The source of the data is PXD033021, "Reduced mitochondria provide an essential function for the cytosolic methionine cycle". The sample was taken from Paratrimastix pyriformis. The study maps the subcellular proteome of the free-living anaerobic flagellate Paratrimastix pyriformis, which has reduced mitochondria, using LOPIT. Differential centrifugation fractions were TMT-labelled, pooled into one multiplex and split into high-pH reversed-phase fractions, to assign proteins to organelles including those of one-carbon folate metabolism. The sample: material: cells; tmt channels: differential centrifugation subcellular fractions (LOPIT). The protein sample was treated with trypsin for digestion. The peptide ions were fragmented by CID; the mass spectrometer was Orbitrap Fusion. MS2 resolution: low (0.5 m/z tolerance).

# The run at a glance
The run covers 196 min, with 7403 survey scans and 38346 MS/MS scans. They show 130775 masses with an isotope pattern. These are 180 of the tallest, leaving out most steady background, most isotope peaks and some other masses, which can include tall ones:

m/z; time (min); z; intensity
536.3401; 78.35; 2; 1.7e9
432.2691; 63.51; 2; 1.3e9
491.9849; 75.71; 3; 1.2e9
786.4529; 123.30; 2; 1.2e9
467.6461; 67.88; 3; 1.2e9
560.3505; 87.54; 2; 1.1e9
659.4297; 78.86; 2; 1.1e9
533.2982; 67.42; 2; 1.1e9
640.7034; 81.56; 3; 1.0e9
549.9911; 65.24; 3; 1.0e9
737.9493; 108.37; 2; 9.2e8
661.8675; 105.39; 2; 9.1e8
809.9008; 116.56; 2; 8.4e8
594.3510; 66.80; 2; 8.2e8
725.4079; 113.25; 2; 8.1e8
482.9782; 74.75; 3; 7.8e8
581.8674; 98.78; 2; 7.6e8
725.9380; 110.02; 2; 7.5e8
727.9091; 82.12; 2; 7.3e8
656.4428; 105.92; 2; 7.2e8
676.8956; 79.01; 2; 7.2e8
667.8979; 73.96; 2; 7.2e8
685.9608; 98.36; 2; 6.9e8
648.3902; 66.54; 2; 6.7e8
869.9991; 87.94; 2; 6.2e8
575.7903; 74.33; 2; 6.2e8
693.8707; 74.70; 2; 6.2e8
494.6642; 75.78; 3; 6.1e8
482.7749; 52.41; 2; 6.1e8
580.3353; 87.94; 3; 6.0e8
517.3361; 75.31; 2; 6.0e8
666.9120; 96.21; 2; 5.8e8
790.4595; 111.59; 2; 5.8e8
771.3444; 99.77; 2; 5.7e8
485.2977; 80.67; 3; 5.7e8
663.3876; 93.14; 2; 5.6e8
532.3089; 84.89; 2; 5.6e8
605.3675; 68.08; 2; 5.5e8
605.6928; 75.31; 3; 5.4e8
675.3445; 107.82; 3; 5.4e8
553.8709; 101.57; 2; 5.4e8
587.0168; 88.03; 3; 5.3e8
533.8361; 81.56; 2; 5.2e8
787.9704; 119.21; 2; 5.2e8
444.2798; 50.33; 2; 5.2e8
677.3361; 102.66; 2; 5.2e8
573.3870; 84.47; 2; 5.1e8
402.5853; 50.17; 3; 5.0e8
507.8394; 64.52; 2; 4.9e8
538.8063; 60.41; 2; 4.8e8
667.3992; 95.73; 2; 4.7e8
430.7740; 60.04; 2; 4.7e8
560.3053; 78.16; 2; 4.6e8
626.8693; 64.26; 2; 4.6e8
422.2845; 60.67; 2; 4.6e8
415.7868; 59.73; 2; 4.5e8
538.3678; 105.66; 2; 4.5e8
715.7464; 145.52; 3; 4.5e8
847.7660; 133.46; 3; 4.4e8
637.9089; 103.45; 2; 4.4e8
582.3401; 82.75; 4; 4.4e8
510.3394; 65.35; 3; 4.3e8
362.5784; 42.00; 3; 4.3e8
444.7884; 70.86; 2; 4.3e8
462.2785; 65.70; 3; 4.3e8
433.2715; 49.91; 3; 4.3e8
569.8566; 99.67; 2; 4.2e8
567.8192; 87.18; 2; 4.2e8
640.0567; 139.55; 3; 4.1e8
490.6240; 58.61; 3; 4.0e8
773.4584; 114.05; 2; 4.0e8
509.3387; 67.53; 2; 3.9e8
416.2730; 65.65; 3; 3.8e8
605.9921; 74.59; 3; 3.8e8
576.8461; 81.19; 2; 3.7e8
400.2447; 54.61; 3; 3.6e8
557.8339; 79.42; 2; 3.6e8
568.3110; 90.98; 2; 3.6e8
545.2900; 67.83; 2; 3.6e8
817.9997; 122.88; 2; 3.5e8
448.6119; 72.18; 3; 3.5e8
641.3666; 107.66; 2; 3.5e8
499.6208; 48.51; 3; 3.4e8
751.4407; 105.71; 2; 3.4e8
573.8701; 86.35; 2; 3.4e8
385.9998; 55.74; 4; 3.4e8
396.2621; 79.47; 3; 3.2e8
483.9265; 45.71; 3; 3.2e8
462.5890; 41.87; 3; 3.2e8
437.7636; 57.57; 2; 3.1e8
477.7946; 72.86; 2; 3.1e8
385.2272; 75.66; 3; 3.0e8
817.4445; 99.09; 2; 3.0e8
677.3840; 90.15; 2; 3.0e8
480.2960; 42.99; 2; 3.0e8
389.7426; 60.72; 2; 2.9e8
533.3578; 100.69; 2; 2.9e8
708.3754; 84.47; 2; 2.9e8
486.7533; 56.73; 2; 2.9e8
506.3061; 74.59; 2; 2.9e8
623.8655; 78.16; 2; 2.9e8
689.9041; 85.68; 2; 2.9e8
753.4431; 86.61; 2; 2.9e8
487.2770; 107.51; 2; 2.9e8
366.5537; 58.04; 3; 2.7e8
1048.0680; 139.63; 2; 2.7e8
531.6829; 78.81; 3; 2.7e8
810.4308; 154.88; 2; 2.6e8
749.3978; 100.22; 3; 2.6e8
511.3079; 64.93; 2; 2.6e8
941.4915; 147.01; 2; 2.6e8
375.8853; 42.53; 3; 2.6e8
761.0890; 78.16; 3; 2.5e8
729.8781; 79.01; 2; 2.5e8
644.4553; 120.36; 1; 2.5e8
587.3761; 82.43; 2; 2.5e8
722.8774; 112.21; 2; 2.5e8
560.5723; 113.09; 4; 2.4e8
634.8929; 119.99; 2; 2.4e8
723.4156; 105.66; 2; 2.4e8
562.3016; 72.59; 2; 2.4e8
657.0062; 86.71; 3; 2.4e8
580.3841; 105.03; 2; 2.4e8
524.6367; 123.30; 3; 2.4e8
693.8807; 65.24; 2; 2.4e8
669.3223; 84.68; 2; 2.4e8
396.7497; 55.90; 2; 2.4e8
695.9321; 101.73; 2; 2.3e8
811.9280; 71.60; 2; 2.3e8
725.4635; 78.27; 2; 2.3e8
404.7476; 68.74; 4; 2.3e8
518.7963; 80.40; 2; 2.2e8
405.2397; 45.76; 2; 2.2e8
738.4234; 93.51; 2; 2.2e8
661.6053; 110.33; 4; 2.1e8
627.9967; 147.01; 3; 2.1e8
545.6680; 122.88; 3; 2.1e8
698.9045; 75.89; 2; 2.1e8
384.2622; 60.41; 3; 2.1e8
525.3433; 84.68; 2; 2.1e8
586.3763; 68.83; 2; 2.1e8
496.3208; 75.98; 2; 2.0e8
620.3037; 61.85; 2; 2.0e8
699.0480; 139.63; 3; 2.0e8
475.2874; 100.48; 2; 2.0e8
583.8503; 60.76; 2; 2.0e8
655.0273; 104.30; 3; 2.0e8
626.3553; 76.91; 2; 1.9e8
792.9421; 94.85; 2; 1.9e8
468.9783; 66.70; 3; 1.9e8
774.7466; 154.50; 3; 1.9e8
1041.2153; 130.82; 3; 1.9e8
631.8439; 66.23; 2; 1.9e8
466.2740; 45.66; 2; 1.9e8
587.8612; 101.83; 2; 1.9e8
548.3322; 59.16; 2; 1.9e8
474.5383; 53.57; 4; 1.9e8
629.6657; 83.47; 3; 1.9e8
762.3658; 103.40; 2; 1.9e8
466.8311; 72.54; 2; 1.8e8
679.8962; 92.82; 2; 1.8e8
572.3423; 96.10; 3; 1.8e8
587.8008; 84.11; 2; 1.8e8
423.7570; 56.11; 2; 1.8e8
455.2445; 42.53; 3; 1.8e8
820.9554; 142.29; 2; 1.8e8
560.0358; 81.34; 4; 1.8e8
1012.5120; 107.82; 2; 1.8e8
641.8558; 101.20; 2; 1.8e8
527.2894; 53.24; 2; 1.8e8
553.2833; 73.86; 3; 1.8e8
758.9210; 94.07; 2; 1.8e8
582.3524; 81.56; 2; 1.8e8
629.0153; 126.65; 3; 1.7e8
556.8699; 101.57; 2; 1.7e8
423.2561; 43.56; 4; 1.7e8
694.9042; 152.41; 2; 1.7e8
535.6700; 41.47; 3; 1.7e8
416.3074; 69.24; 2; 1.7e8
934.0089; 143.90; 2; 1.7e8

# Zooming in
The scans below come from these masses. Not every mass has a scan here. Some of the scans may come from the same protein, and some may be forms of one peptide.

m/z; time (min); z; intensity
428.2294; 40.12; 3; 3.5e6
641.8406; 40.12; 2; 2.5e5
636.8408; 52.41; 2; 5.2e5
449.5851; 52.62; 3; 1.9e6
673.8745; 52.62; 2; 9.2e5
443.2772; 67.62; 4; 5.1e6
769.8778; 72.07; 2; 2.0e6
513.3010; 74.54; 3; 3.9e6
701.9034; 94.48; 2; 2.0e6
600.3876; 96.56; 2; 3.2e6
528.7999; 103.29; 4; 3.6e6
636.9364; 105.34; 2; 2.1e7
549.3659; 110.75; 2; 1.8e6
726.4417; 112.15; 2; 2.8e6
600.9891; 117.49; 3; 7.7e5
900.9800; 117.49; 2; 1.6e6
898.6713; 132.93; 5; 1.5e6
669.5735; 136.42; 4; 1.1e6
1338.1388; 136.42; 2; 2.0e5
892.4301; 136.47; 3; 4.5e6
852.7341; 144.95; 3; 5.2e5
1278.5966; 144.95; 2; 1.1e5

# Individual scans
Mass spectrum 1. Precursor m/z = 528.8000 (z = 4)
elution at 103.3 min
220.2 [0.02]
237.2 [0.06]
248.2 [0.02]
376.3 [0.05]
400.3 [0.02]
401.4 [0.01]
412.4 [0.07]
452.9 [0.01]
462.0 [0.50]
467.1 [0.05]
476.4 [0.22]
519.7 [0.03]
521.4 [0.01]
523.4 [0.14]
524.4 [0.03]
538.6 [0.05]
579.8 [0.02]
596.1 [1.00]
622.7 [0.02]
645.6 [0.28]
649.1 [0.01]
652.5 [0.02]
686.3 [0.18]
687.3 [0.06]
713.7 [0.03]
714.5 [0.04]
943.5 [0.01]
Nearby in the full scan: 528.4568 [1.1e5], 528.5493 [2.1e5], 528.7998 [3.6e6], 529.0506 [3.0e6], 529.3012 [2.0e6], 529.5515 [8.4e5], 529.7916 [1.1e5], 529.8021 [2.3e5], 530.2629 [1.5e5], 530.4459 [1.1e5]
Fragment ions: nothing assigned
Proposed peptide: unassigned

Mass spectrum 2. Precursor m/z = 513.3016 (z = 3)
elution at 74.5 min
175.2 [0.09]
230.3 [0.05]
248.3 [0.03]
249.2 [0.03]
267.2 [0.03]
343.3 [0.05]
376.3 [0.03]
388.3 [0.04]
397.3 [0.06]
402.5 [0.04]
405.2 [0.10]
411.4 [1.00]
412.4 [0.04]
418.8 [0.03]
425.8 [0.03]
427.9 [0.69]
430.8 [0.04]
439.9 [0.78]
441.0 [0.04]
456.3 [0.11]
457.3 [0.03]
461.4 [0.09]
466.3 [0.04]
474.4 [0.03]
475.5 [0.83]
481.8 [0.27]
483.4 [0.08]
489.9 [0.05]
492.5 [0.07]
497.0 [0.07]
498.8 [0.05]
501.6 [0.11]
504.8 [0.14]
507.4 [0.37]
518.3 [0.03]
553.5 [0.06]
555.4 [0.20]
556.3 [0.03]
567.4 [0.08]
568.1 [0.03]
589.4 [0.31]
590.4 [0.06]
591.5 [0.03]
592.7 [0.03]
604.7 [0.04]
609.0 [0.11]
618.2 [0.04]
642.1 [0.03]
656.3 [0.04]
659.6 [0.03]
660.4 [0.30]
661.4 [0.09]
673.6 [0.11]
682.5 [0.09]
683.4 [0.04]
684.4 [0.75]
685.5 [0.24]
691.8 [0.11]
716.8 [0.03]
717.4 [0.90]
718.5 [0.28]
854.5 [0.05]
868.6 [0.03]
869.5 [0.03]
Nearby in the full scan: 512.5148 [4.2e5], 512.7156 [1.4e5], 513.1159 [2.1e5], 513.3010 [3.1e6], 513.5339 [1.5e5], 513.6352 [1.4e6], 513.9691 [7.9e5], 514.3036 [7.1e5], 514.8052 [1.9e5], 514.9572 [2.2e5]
Fragment ions:
175.2 y1 +R
405.2 y3 +TE
518.3 y4 +L
589.4 y5 +A
660.4 y6 +A
717.4 y7 +G
854.5 y8 +H
427.9 y8^2
343.3 b1 +[+229.1629]-L
456.3 b2 +L
555.4 b3 +V
684.4 b4 +E
411.4 b5^2 +H
439.9 b6^2 +G
475.5 b7^2 +A
567.4 b9^2 +AL
682.5 b11^2 +TE
609.0 b10-H2O^2
673.6 b11-H2O^2
507.4 precursor-H2O^3
457.3 b2 M+1
556.3 b3 M+1
590.4 y5 M+1
661.4 y6 M+1
685.5 b4 M+1
718.5 y7 M+1
Proposed peptide: [+229.1629]-LLVEHGAALTER - 0.99
Protein: B30.2/SPRY domain-containing protein (PAPYR_9781, A0ABQ8UBA0)

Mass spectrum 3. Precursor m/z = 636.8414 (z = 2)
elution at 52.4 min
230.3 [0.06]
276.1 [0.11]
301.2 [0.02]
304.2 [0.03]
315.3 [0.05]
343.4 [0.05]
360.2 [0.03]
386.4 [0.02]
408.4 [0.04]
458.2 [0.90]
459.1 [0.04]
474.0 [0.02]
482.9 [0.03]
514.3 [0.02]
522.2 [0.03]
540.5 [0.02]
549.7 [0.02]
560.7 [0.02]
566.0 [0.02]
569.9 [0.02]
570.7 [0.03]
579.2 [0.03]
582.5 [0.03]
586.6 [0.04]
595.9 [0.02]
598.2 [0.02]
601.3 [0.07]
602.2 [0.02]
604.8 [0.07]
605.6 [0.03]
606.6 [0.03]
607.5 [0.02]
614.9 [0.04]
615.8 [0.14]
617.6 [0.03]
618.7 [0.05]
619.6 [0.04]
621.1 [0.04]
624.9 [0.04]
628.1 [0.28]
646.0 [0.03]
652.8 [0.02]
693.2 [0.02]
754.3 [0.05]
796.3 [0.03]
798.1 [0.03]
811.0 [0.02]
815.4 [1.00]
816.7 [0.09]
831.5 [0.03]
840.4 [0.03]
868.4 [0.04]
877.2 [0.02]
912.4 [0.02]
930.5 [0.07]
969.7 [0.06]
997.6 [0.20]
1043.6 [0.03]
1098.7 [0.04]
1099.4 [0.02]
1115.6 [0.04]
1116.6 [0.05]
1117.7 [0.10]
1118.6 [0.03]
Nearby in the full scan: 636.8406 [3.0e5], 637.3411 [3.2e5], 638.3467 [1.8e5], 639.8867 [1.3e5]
Fragment ions:
276.1 y2 +TR
815.4 y7
930.5 y8 +D
343.4 b1 +[+229.1629]-L
458.2 b2 +D
754.3 b5 +PAQ
868.4 b6 +N
997.6 b7 +E
1098.7 b8 +T
912.4 y8-H2O
628.1 precursor-H2O^2
459.1 b2 M+1
Proposed peptide: [+229.1629]-LDPAQNETR - 0.75
Protein: Aminotransferase class V-fold PLP-dependent enzyme (PAPYR_5972, A0ABQ8UNI3), if the peptide is right

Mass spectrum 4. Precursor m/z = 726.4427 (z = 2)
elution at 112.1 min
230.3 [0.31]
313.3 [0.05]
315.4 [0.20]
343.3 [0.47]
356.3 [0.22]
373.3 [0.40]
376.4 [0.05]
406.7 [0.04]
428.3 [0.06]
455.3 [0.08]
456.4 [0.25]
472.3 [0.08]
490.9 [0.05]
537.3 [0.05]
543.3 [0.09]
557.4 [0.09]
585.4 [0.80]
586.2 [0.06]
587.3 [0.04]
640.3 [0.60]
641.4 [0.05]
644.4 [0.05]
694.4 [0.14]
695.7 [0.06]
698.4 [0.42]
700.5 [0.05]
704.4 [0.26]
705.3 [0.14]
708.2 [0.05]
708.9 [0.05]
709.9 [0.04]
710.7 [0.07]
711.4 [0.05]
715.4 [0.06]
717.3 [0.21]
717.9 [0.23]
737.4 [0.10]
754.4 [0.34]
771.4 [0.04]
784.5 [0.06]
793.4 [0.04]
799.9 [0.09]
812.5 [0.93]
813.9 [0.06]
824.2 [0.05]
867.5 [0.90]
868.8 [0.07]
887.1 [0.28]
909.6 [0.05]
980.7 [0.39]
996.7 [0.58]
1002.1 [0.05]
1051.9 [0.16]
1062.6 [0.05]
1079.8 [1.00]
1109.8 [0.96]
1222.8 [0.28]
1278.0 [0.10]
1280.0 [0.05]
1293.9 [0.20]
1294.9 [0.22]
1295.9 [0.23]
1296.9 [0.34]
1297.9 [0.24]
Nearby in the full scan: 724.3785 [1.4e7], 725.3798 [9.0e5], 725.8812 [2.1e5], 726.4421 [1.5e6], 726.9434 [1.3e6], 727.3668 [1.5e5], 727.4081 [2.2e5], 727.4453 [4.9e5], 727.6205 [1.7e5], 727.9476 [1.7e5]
Fragment ions:
373.3 y3 +PTR
472.3 y4 +V
543.3 y5 +A
640.3 y6 +P
754.4 y7 +N
867.5 y8 +L
996.7 y9 +E
1109.8 y10 +L
343.3 b1 +[+229.1629]-L
456.4 b2 +L
585.4 b3 +E
698.4 b4 +L
812.5 b5 +N
909.6 b6 +P
980.7 b7 +A
1079.8 b8 +V
1278.0 b10 +PT
356.3 y3-NH3
455.3 y4-NH3
737.4 y7-NH3
1062.6 b8-NH3
315.4 a1
428.3 a2
557.4 a3
784.5 a5
717.3 precursor-H2O^2
586.2 b3 M+1
641.4 y6 M+1
Proposed peptide: [+229.1629]-LLELNPAVPTR - 0.99
Protein: Phospholipase A-2-activating protein (PAPYR_5636, A0ABQ8UKC3)

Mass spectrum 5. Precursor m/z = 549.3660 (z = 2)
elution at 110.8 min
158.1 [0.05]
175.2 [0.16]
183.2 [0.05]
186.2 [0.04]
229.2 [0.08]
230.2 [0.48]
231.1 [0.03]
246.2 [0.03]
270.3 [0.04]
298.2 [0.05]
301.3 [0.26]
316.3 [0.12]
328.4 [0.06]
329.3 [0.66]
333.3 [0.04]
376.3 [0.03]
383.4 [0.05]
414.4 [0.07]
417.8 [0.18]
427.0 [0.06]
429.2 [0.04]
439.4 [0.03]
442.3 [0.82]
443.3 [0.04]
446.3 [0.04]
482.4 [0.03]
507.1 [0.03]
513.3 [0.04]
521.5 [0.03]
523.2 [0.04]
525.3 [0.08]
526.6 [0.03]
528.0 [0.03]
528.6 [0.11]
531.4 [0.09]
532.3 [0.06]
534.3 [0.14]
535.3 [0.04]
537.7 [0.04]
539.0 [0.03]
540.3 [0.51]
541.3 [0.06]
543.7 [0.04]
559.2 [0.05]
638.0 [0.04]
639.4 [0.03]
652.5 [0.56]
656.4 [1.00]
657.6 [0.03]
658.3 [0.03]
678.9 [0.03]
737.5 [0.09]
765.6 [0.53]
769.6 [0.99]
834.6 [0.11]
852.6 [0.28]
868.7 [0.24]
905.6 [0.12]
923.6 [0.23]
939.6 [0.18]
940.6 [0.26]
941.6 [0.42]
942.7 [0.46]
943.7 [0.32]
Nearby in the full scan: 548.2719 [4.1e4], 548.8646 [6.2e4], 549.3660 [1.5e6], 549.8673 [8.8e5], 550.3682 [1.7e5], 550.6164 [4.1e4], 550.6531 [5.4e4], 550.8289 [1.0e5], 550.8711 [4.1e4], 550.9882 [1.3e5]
Fragment ions:
175.2 y1 +R
246.2 y2 +A
333.3 y3 +S
446.3 y4 +L
656.4 y6 +PL
769.6 y7 +L
329.3 b1 +[+229.1629]-V
442.3 b2 +L
652.5 b4 +PL
765.6 b5 +L
852.6 b6 +S
923.6 b7 +A
158.1 y1-NH3
229.2 y2-NH3
316.3 y3-NH3
429.2 y4-NH3
639.4 y6-NH3
521.5 b3-H2O
834.6 b6-H2O
905.6 b7-H2O
301.3 a1
414.4 a2
737.5 a5
540.3 precursor-H2O^2
443.3 b2 M+1
Proposed peptide: [+229.1629]-VLPLLSAR - 0.99
Protein: Phospholipase A-2-activating protein (PAPYR_5636, A0ABQ8UKC3)

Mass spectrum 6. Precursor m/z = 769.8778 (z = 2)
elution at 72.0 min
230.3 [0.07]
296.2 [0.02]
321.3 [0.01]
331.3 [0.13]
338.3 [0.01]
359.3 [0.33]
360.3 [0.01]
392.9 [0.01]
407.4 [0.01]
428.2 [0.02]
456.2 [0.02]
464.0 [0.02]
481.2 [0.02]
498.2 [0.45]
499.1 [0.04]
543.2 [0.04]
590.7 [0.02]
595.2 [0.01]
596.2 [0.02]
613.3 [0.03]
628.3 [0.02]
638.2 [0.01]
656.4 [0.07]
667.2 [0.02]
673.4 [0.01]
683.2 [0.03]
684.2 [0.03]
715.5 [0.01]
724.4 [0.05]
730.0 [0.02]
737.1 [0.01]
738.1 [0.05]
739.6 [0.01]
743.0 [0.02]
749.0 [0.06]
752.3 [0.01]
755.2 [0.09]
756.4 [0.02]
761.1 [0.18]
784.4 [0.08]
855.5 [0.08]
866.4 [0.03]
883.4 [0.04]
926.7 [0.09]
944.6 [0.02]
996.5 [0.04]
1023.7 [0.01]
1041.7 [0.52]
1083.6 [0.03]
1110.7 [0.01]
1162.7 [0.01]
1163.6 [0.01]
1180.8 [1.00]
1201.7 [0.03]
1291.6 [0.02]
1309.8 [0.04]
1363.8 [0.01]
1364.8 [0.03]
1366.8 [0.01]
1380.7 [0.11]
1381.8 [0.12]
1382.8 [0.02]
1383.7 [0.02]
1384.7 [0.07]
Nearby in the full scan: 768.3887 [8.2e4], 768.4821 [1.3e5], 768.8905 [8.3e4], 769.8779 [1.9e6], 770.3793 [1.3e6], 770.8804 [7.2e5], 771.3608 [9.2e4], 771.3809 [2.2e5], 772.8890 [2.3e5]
Fragment ions:
498.2 y3 +C[+57.0215]YR
613.3 y4 +D
684.2 y5 +A
755.2 y6 +A
883.4 y7 +Q
996.5 y8 +L
1083.6 y9 +S
1180.8 y10 +P
590.7 y10^2
359.3 b1 +[+229.1629]-E
543.2 b3 +PS
656.4 b4 +L
784.4 b5 +Q
855.5 b6 +A
926.7 b7 +A
1041.7 b8 +D
1201.7 b9 +C[+57.0215]
1364.8 b10 +Y
481.2 y3-NH3
866.4 y7-NH3
331.3 a1
428.2 a2
628.3 a4
761.1 precursor-H2O^2
360.3 b1 M+1
499.1 y3 M+1
Proposed peptide: [+229.1629]-EPSLQAADC[+57.0215]YR - 0.99
Protein: ALG3 protein (PAPYR_10632, A0ABQ8U8D8)

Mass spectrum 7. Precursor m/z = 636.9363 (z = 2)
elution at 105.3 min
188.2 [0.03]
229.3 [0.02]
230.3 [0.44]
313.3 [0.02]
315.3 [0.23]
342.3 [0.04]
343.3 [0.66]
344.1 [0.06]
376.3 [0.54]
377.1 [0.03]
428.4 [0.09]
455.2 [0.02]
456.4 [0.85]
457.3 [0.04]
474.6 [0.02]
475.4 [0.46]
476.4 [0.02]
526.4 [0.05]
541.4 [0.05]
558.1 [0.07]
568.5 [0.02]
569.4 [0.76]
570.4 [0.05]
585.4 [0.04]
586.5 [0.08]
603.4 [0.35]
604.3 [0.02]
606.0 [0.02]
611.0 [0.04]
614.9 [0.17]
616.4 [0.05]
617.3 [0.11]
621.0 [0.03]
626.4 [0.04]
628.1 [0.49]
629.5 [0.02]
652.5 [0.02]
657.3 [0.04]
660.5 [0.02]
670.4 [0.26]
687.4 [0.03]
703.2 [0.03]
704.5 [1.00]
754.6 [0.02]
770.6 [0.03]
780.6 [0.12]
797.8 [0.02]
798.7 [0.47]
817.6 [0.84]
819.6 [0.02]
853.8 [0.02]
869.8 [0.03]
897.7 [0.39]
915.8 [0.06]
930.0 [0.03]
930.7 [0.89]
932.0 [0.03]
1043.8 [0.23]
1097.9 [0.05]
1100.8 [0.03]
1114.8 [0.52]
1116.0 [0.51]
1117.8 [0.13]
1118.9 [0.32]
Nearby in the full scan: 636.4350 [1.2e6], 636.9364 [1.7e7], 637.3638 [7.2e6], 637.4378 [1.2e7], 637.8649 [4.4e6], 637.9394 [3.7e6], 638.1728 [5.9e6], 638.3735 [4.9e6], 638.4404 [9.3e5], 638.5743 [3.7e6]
Fragment ions:
376.3 y1 +K[+229.1629]
475.4 y2 +V
603.4 y3 +Q
704.5 y4 +T
817.6 y5 +L
930.7 y6 +L
343.3 b1 +[+229.1629]-L
456.4 b2 +L
569.4 b3 +L
670.4 b4 +T
798.7 b5 +Q
897.7 b6 +V
585.4 y3-H2O
586.5 y3-NH3
687.4 y4-NH3
652.5 b4-H2O
780.6 b5-H2O
315.3 a1
428.4 a2
541.4 a3
770.6 a5
628.1 precursor-H2O^2
377.1 y1 M+1
457.3 b2 M+1
476.4 y2 M+1
570.4 b3 M+1
604.3 y3 M+1
Proposed peptide: [+229.1629]-LLLTQVK[+229.1629] - 0.99
Protein: Plant auxin-responsive GH3 (PAPYR_1799, A0ABQ8UTE5)

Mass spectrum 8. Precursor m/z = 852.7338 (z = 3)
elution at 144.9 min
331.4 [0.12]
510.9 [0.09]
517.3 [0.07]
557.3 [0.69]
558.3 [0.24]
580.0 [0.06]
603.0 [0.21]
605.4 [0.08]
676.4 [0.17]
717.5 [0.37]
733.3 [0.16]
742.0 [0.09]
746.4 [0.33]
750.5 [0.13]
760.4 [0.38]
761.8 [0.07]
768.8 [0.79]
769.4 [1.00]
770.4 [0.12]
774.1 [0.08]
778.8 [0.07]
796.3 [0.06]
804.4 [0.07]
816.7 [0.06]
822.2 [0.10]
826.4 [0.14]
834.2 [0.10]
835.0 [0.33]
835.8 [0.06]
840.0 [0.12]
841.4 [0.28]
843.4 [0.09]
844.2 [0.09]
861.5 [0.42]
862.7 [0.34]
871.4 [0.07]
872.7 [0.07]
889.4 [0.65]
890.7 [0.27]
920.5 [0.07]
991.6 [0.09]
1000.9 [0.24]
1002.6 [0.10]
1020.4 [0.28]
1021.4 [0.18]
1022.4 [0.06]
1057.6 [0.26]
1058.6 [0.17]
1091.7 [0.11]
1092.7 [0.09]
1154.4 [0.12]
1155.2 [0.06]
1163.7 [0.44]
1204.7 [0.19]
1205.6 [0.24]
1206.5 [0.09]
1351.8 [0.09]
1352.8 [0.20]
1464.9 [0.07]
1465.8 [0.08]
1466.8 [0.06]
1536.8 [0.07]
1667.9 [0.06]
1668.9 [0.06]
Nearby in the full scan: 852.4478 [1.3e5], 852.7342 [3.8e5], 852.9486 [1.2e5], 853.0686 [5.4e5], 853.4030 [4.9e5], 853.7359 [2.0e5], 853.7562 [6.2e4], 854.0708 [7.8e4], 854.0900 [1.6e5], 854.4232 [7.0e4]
Fragment ions:
557.3 y5
717.5 y6 +C[+57.0215]
889.4 y8 +N[+0.9840]G
1020.4 y9 +M
510.9 y9^2
1091.7 y10 +A
1205.6 y11 +N
1352.8 y12 +F
750.5 y13^2 +F
517.3 b3 +[+229.1629]-TAD
760.4 b5 +GW
861.5 b6 +T
1057.6 b8 +PV
1204.7 b9 +F
1351.8 b10 +F
676.4 b10^2
1465.8 b11 +N
733.3 b11^2
1536.8 b12 +A
768.8 b12^2
1667.9 b13 +M
920.5 b15^2 +N[+0.9840]G
1000.9 b16^2 +C[+57.0215]
871.4 y8-H2O
1002.6 y9-H2O
843.4 b6-H2O
991.6 b16-H2O^2
331.4 y3 or b1
603.0 b9^2 or y11^2
558.3 y5 M+1
1021.4 y9 M+1
1058.6 b8 M+1
1092.7 y10 M+1
1206.5 y11 M+1
1466.8 b11 M+1
1668.9 b13 M+1
Proposed peptide: [+229.1629]-TADGWTPVFFNAMN[+0.9840]GC[+57.0215]PEVGR - 0.98
Protein: B30.2/SPRY domain-containing protein (PAPYR_9781, A0ABQ8UBA0)

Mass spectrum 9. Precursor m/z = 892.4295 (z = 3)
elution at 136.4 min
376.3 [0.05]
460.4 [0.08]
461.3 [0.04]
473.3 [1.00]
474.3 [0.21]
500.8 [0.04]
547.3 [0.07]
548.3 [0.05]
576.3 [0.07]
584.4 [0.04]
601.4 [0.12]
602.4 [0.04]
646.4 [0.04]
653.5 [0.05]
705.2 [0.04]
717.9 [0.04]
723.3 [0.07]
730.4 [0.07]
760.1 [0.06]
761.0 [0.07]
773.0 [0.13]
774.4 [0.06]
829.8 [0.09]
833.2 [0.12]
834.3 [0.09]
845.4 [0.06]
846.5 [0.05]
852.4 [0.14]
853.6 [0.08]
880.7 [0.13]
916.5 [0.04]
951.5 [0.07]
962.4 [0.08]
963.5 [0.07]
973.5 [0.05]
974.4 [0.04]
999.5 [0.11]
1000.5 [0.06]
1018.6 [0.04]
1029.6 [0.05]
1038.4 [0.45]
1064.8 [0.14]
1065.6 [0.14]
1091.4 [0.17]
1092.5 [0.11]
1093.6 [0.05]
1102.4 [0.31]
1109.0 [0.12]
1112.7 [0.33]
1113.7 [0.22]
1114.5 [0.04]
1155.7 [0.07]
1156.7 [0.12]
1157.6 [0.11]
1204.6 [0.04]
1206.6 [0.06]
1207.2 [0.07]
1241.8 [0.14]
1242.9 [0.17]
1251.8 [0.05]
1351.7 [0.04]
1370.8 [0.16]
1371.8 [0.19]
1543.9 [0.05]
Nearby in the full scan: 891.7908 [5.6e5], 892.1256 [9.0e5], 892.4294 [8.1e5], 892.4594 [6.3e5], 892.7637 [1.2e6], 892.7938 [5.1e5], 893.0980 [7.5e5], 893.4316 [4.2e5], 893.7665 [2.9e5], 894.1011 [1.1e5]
Fragment ions:
376.3 y1 +K[+229.1629]
473.3 y2 +P
601.4 y3 +Q
730.4 y4 +E
973.5 y6 +DQ
653.5 y9^2 +GDC[+57.0215]
717.9 y10^2 +E
576.3 b3 +[+229.1629]-QAF
723.3 b4 +F
852.4 b5 +E
999.5 b6 +F
1112.7 b7 +I
1241.8 b8 +E
1038.4 b15^2
1102.4 b16^2 +Q
584.4 y3-NH3
829.8 y12-H2O^2
474.3 y2 M+1
602.4 y3 M+1
853.6 b5 M+1
1000.5 b6 M+1
1113.7 b7 M+1
Proposed peptide: [+229.1629]-QAFFEFIEEGDC[+57.0215]DQEQPK[+229.1629] - 0.99
Protein: Plant auxin-responsive GH3 (PAPYR_1799, A0ABQ8UTE5)

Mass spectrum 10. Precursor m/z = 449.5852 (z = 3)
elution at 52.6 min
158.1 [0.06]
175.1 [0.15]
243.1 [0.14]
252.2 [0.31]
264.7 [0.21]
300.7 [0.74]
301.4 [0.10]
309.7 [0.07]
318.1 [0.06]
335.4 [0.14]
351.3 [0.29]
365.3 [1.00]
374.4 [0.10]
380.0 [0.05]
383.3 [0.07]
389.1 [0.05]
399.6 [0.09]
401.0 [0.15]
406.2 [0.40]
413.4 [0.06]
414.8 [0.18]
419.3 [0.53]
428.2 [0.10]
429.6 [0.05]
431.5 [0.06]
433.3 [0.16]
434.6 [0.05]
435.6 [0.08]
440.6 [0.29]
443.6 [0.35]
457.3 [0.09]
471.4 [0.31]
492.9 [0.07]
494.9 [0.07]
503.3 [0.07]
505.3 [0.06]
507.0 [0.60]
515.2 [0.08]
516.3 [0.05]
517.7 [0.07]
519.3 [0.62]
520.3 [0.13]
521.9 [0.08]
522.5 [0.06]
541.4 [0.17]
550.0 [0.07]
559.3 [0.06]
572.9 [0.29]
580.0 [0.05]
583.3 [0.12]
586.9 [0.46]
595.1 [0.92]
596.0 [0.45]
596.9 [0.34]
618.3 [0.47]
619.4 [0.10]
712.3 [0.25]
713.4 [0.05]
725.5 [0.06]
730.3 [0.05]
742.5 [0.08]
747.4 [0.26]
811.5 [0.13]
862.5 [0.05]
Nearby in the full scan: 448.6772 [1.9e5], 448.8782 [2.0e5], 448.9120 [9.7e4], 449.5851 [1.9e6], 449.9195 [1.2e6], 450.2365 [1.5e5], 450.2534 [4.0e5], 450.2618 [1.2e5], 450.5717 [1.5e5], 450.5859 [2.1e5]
Fragment ions:
175.1 y1 +R
406.2 y3 +AC[+57.0215]
519.3 y4 +L
618.3 y5 +V
309.7 y5^2
747.4 y6 +E
374.4 y6^2
862.5 y7 +D
243.1 b2^2 +[+229.1629]-VR
300.7 b3^2 +D
365.3 b4^2 +E
414.8 b5^2 +V
471.4 b6^2 +L
507.0 b7^2 +A
586.9 b8^2 +C[+57.0215]
158.1 y1-NH3
318.1 y2-NH3
389.1 y3-NH3
583.3 b3-NH3
811.5 b5-NH3
457.3 a2
443.6 precursor-H2O^3
520.3 y4 M+1
619.4 y5 M+1
Proposed peptide: [+229.1629]-VRDEVLAC[+57.0215]R - 0.99
Protein: Plant auxin-responsive GH3 (PAPYR_1799, A0ABQ8UTE5)

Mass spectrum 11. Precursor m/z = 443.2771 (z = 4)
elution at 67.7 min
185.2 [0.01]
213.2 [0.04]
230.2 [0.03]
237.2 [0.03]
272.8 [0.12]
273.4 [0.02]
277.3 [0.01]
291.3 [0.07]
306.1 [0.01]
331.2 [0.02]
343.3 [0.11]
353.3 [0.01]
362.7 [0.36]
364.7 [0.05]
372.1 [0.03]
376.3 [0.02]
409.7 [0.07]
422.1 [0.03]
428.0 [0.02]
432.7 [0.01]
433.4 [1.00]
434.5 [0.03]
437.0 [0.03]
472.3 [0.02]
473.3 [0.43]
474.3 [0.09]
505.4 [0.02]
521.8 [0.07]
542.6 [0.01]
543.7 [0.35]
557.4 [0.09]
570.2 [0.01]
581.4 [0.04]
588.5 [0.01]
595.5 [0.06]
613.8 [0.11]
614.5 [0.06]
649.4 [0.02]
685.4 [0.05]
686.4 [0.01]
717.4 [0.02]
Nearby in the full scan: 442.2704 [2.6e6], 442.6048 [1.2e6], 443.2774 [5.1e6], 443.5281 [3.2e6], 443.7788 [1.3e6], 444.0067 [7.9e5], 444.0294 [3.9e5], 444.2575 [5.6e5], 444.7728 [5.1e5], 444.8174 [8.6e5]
Fragment ions:
473.3 y2 +PK[+229.1629]
237.2 y2^2
685.4 y4 +PD
343.3 y4^2
521.8 y5^2 +K[+229.1629]
595.5 y6^2 +F
331.2 b1 +[+229.1629]-T
581.4 b3 +LH
291.3 b3^2
364.7 b4^2 +F
543.7 b5^2 +K[+229.1629]
362.7 b5^3
433.4 b7^3 +PD
474.3 y2 M+1
686.4 y4 M+1
Proposed peptide: [+229.1629]-TLHFK[+229.1629]PDPK[+229.1629] - 0.95
Protein: Plant auxin-responsive GH3 (PAPYR_1799, A0ABQ8UTE5)

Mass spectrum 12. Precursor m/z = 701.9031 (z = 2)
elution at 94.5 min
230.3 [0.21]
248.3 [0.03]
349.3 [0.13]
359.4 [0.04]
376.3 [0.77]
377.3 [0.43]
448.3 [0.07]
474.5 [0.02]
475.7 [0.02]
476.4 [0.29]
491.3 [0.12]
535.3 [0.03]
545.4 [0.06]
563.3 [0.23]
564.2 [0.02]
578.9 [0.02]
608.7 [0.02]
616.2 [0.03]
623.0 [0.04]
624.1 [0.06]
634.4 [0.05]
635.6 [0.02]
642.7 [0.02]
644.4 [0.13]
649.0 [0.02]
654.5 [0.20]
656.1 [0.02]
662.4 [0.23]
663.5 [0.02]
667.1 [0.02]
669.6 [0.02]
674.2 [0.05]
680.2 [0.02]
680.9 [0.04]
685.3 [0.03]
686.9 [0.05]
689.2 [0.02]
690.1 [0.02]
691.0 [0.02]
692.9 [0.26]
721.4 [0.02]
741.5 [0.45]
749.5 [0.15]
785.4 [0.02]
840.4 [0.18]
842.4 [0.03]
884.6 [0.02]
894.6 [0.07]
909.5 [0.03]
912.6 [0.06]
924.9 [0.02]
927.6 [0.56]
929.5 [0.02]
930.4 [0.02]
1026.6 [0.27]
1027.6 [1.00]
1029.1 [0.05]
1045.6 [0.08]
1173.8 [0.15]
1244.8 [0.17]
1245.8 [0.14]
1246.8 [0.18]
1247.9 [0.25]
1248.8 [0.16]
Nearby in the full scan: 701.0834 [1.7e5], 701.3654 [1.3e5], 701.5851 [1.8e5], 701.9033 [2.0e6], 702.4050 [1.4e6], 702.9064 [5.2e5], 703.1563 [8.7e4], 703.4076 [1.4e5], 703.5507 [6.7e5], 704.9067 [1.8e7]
Fragment ions:
376.3 y1 +K[+229.1629]
491.3 y2 +D
654.5 y3 +Y
741.5 y4 +S
840.4 y5 +V
927.6 y6 +S
1026.6 y7 +V
476.4 b2 +[+229.1629]-FV
563.3 b3 +S
662.4 b4 +V
749.5 b5 +S
912.6 b6 +Y
1027.6 b7 +D
359.4 y1-NH3
909.5 y6-H2O
545.4 b3-H2O
644.4 b4-H2O
894.6 b6-H2O
349.3 a1
448.3 a2
535.3 a3
884.6 a6
692.9 precursor-H2O^2
564.2 b3 M+1
663.5 b4 M+1
Proposed peptide: [+229.1629]-FVSVSYDK[+229.1629] - 0.99
Protein: Phospholipase A-2-activating protein (PAPYR_5636, A0ABQ8UKC3)

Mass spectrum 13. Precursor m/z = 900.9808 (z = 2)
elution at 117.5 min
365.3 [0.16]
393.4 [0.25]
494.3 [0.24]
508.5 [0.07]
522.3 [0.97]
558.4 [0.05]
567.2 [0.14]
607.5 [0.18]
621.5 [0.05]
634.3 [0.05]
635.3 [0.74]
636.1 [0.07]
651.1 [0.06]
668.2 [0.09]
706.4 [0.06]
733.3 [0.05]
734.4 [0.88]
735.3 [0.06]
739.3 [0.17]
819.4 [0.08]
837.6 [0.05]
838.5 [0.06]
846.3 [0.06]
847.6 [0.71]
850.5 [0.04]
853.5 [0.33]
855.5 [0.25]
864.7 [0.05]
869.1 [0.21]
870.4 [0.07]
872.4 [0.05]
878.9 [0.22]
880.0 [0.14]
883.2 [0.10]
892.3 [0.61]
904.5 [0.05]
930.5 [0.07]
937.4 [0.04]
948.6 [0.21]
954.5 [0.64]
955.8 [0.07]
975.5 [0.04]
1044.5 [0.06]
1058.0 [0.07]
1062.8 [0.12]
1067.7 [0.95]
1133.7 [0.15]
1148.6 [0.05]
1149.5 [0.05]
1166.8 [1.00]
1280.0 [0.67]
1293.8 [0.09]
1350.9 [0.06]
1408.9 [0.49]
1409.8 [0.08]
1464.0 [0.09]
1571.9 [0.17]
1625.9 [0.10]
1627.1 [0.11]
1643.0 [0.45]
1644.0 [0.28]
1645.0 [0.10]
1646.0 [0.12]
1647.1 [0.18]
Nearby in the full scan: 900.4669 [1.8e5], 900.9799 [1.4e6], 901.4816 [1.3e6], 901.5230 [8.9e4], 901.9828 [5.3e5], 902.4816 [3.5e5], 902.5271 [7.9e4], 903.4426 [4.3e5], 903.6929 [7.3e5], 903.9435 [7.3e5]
Fragment ions:
508.5 y4
668.2 y5 +C[+57.0215]
739.3 y6 +A
853.5 y7 +N
954.5 y8 +T
1067.7 y9 +L
1166.8 y10 +V
1280.0 y11 +I
1408.9 y12 +E
393.4 b1 +[+229.1629]-Y
522.3 b2 +E
635.3 b3 +I
734.4 b4 +V
847.6 b5 +L
948.6 b6 +T
1062.8 b7 +N
1133.7 b8 +A
1293.8 b9 +C[+57.0215]
1350.9 b10 +G
1464.0 b11 +L
1627.1 b12 +Y
937.4 y8-NH3
1148.6 y10-H2O
930.5 b6-H2O
1044.5 b7-H2O
365.3 a1
494.3 a2
607.5 a3
706.4 a4
892.3 precursor-H2O^2
636.1 b3 M+1
735.3 b4 M+1
1409.8 y12 M+1
Proposed peptide: [+229.1629]-YEIVLTNAC[+57.0215]GLYR - 0.99
Protein: Plant auxin-responsive GH3 (PAPYR_1799, A0ABQ8UTE5)

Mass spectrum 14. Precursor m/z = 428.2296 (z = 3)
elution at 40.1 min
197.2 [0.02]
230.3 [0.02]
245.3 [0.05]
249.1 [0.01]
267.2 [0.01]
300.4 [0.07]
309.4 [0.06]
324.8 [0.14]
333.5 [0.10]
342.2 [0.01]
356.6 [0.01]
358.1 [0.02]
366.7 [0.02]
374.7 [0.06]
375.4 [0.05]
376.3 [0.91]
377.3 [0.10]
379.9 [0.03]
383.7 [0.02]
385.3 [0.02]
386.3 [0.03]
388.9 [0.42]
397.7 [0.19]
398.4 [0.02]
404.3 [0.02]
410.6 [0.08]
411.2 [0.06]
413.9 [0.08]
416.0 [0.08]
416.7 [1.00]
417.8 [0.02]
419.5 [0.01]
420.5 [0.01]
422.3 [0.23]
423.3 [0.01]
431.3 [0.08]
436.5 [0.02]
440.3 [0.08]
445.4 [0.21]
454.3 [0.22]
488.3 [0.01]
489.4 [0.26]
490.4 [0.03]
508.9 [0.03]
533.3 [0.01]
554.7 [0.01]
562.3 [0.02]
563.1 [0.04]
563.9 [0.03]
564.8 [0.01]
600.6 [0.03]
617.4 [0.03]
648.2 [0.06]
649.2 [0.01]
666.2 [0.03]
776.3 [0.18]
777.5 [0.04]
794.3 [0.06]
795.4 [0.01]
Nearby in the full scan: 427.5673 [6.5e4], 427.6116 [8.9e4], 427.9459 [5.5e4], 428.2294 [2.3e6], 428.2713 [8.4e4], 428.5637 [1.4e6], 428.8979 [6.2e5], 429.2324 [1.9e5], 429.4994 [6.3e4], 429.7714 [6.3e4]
Fragment ions:
376.3 y1 +K[+229.1629]
489.4 y2 +I
245.3 y2^2
617.4 y3 +Q
440.3 y5^2 +FD
508.9 y6^2 +H
666.2 b5
333.5 b5^2
794.3 b6 +Q
397.7 b6^2
454.3 b7^2 +I
648.2 b5-H2O
324.8 b5-H2O^2
776.3 b6-H2O
388.9 b6-H2O^2
445.4 b7-H2O^2
422.3 precursor-H2O^3
377.3 y1 M+1
490.4 y2 M+1
649.2 b5-H2O M+1
795.4 b6 M+1
Proposed peptide: EHHFDQIK[+229.1629] - 0.99
Protein: Plant auxin-responsive GH3 (PAPYR_1799, A0ABQ8UTE5)

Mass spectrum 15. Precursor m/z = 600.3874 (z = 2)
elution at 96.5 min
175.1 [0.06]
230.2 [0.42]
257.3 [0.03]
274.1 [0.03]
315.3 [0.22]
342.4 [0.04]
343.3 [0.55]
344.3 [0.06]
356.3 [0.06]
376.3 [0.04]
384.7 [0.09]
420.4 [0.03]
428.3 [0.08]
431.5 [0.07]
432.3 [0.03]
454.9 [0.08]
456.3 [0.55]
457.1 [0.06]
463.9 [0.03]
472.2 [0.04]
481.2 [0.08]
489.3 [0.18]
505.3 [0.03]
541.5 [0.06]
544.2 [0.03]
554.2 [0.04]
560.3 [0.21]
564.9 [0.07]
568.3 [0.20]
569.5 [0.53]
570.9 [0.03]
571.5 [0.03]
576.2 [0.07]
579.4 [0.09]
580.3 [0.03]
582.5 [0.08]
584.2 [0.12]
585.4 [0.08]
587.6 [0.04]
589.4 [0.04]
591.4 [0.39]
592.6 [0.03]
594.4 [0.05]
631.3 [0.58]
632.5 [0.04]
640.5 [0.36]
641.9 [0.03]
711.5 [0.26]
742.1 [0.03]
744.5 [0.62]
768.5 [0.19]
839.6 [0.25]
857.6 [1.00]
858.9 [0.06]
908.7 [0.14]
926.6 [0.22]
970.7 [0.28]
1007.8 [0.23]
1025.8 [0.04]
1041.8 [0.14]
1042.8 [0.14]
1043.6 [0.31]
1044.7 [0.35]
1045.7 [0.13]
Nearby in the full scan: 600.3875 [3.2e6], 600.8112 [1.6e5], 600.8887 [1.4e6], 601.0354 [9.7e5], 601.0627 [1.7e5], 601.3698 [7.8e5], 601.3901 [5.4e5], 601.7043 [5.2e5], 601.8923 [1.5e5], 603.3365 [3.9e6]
Fragment ions:
175.1 y1 +R
274.1 y2 +V
432.3 y4 +AS
489.3 y5 +G
560.3 y6 +A
631.3 y7 +A
744.5 y8 +I
857.6 y9 +L
343.3 b1 +[+229.1629]-L
456.3 b2 +L
569.5 b3 +I
640.5 b4 +A
711.5 b5 +A
768.5 b6 +G
839.6 b7 +A
926.6 b8 +S
1025.8 b9 +V
908.7 b8-H2O
315.3 a1
428.3 a2
541.5 a3
591.4 precursor-H2O^2
632.5 y7 M+1
Proposed peptide: [+229.1629]-LLIAAGASVR - 0.99
Protein: B30.2/SPRY domain-containing protein (PAPYR_9781, A0ABQ8UBA0)

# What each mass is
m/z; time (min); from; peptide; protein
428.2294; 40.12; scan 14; EHHFDQIK[+229.1629]; Plant auxin-responsive GH3 (A0ABQ8UTE5)
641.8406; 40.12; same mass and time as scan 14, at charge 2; EHHFDQIK[+229.1629]; Plant auxin-responsive GH3 (A0ABQ8UTE5)
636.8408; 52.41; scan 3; [+229.1629]-LDPAQNETR (uncertain); Aminotransferase class V-fold PLP-dependent enzyme (A0ABQ8UNI3), if the peptide is right
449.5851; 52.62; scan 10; [+229.1629]-VRDEVLAC[+57.0215]R; Plant auxin-responsive GH3 (A0ABQ8UTE5)
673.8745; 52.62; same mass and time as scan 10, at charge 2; [+229.1629]-VRDEVLAC[+57.0215]R; Plant auxin-responsive GH3 (A0ABQ8UTE5)
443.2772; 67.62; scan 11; [+229.1629]-TLHFK[+229.1629]PDPK[+229.1629]; Plant auxin-responsive GH3 (A0ABQ8UTE5)
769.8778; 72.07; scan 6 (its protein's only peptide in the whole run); [+229.1629]-EPSLQAADC[+57.0215]YR; ALG3 protein (A0ABQ8U8D8) (rests on one peptide)
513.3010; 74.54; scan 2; [+229.1629]-LLVEHGAALTER; B30.2/SPRY domain-containing protein (A0ABQ8UBA0)
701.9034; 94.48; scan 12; [+229.1629]-FVSVSYDK[+229.1629]; Phospholipase A-2-activating protein (A0ABQ8UKC3)
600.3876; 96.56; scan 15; [+229.1629]-LLIAAGASVR; B30.2/SPRY domain-containing protein (A0ABQ8UBA0)
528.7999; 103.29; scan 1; no label; -
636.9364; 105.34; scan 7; [+229.1629]-LLLTQVK[+229.1629]; Plant auxin-responsive GH3 (A0ABQ8UTE5)
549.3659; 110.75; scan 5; [+229.1629]-VLPLLSAR; Phospholipase A-2-activating protein (A0ABQ8UKC3)
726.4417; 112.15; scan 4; [+229.1629]-LLELNPAVPTR; Phospholipase A-2-activating protein (A0ABQ8UKC3)
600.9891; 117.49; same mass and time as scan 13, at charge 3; [+229.1629]-YEIVLTNAC[+57.0215]GLYR; Plant auxin-responsive GH3 (A0ABQ8UTE5)
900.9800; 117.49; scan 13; [+229.1629]-YEIVLTNAC[+57.0215]GLYR; Plant auxin-responsive GH3 (A0ABQ8UTE5)
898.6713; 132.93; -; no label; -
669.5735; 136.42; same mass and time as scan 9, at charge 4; [+229.1629]-QAFFEFIEEGDC[+57.0215]DQEQPK[+229.1629]; Plant auxin-responsive GH3 (A0ABQ8UTE5)
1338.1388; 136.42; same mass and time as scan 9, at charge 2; [+229.1629]-QAFFEFIEEGDC[+57.0215]DQEQPK[+229.1629]; Plant auxin-responsive GH3 (A0ABQ8UTE5)
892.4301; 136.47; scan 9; [+229.1629]-QAFFEFIEEGDC[+57.0215]DQEQPK[+229.1629]; Plant auxin-responsive GH3 (A0ABQ8UTE5)
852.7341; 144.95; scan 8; [+229.1629]-TADGWTPVFFNAMN[+0.9840]GC[+57.0215]PEVGR; B30.2/SPRY domain-containing protein (A0ABQ8UBA0)
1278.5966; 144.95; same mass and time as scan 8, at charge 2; [+229.1629]-TADGWTPVFFNAMN[+0.9840]GC[+57.0215]PEVGR; B30.2/SPRY domain-containing protein (A0ABQ8UBA0)

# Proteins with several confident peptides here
- Scans 2, 8 and 15: 3 peptides of B30.2/SPRY domain-containing protein (PAPYR_9781, A0ABQ8UBA0). These scans cover residues 402-411 and 414-446 of its 946 residues.
- Scans 4, 5 and 12: 3 peptides of Phospholipase A-2-activating protein (PAPYR_5636, A0ABQ8UKC3). These scans cover residues 34-41, 580-590 and 669-676 of its 824 residues.
- Scans 7, 9, 10, 11, 13 and 14: 6 peptides of Plant auxin-responsive GH3 (PAPYR_1799, A0ABQ8UTE5). These scans cover residues 51-57, 67-74, 284-292, 378-395, 408-420 and 543-551 of its 628 residues.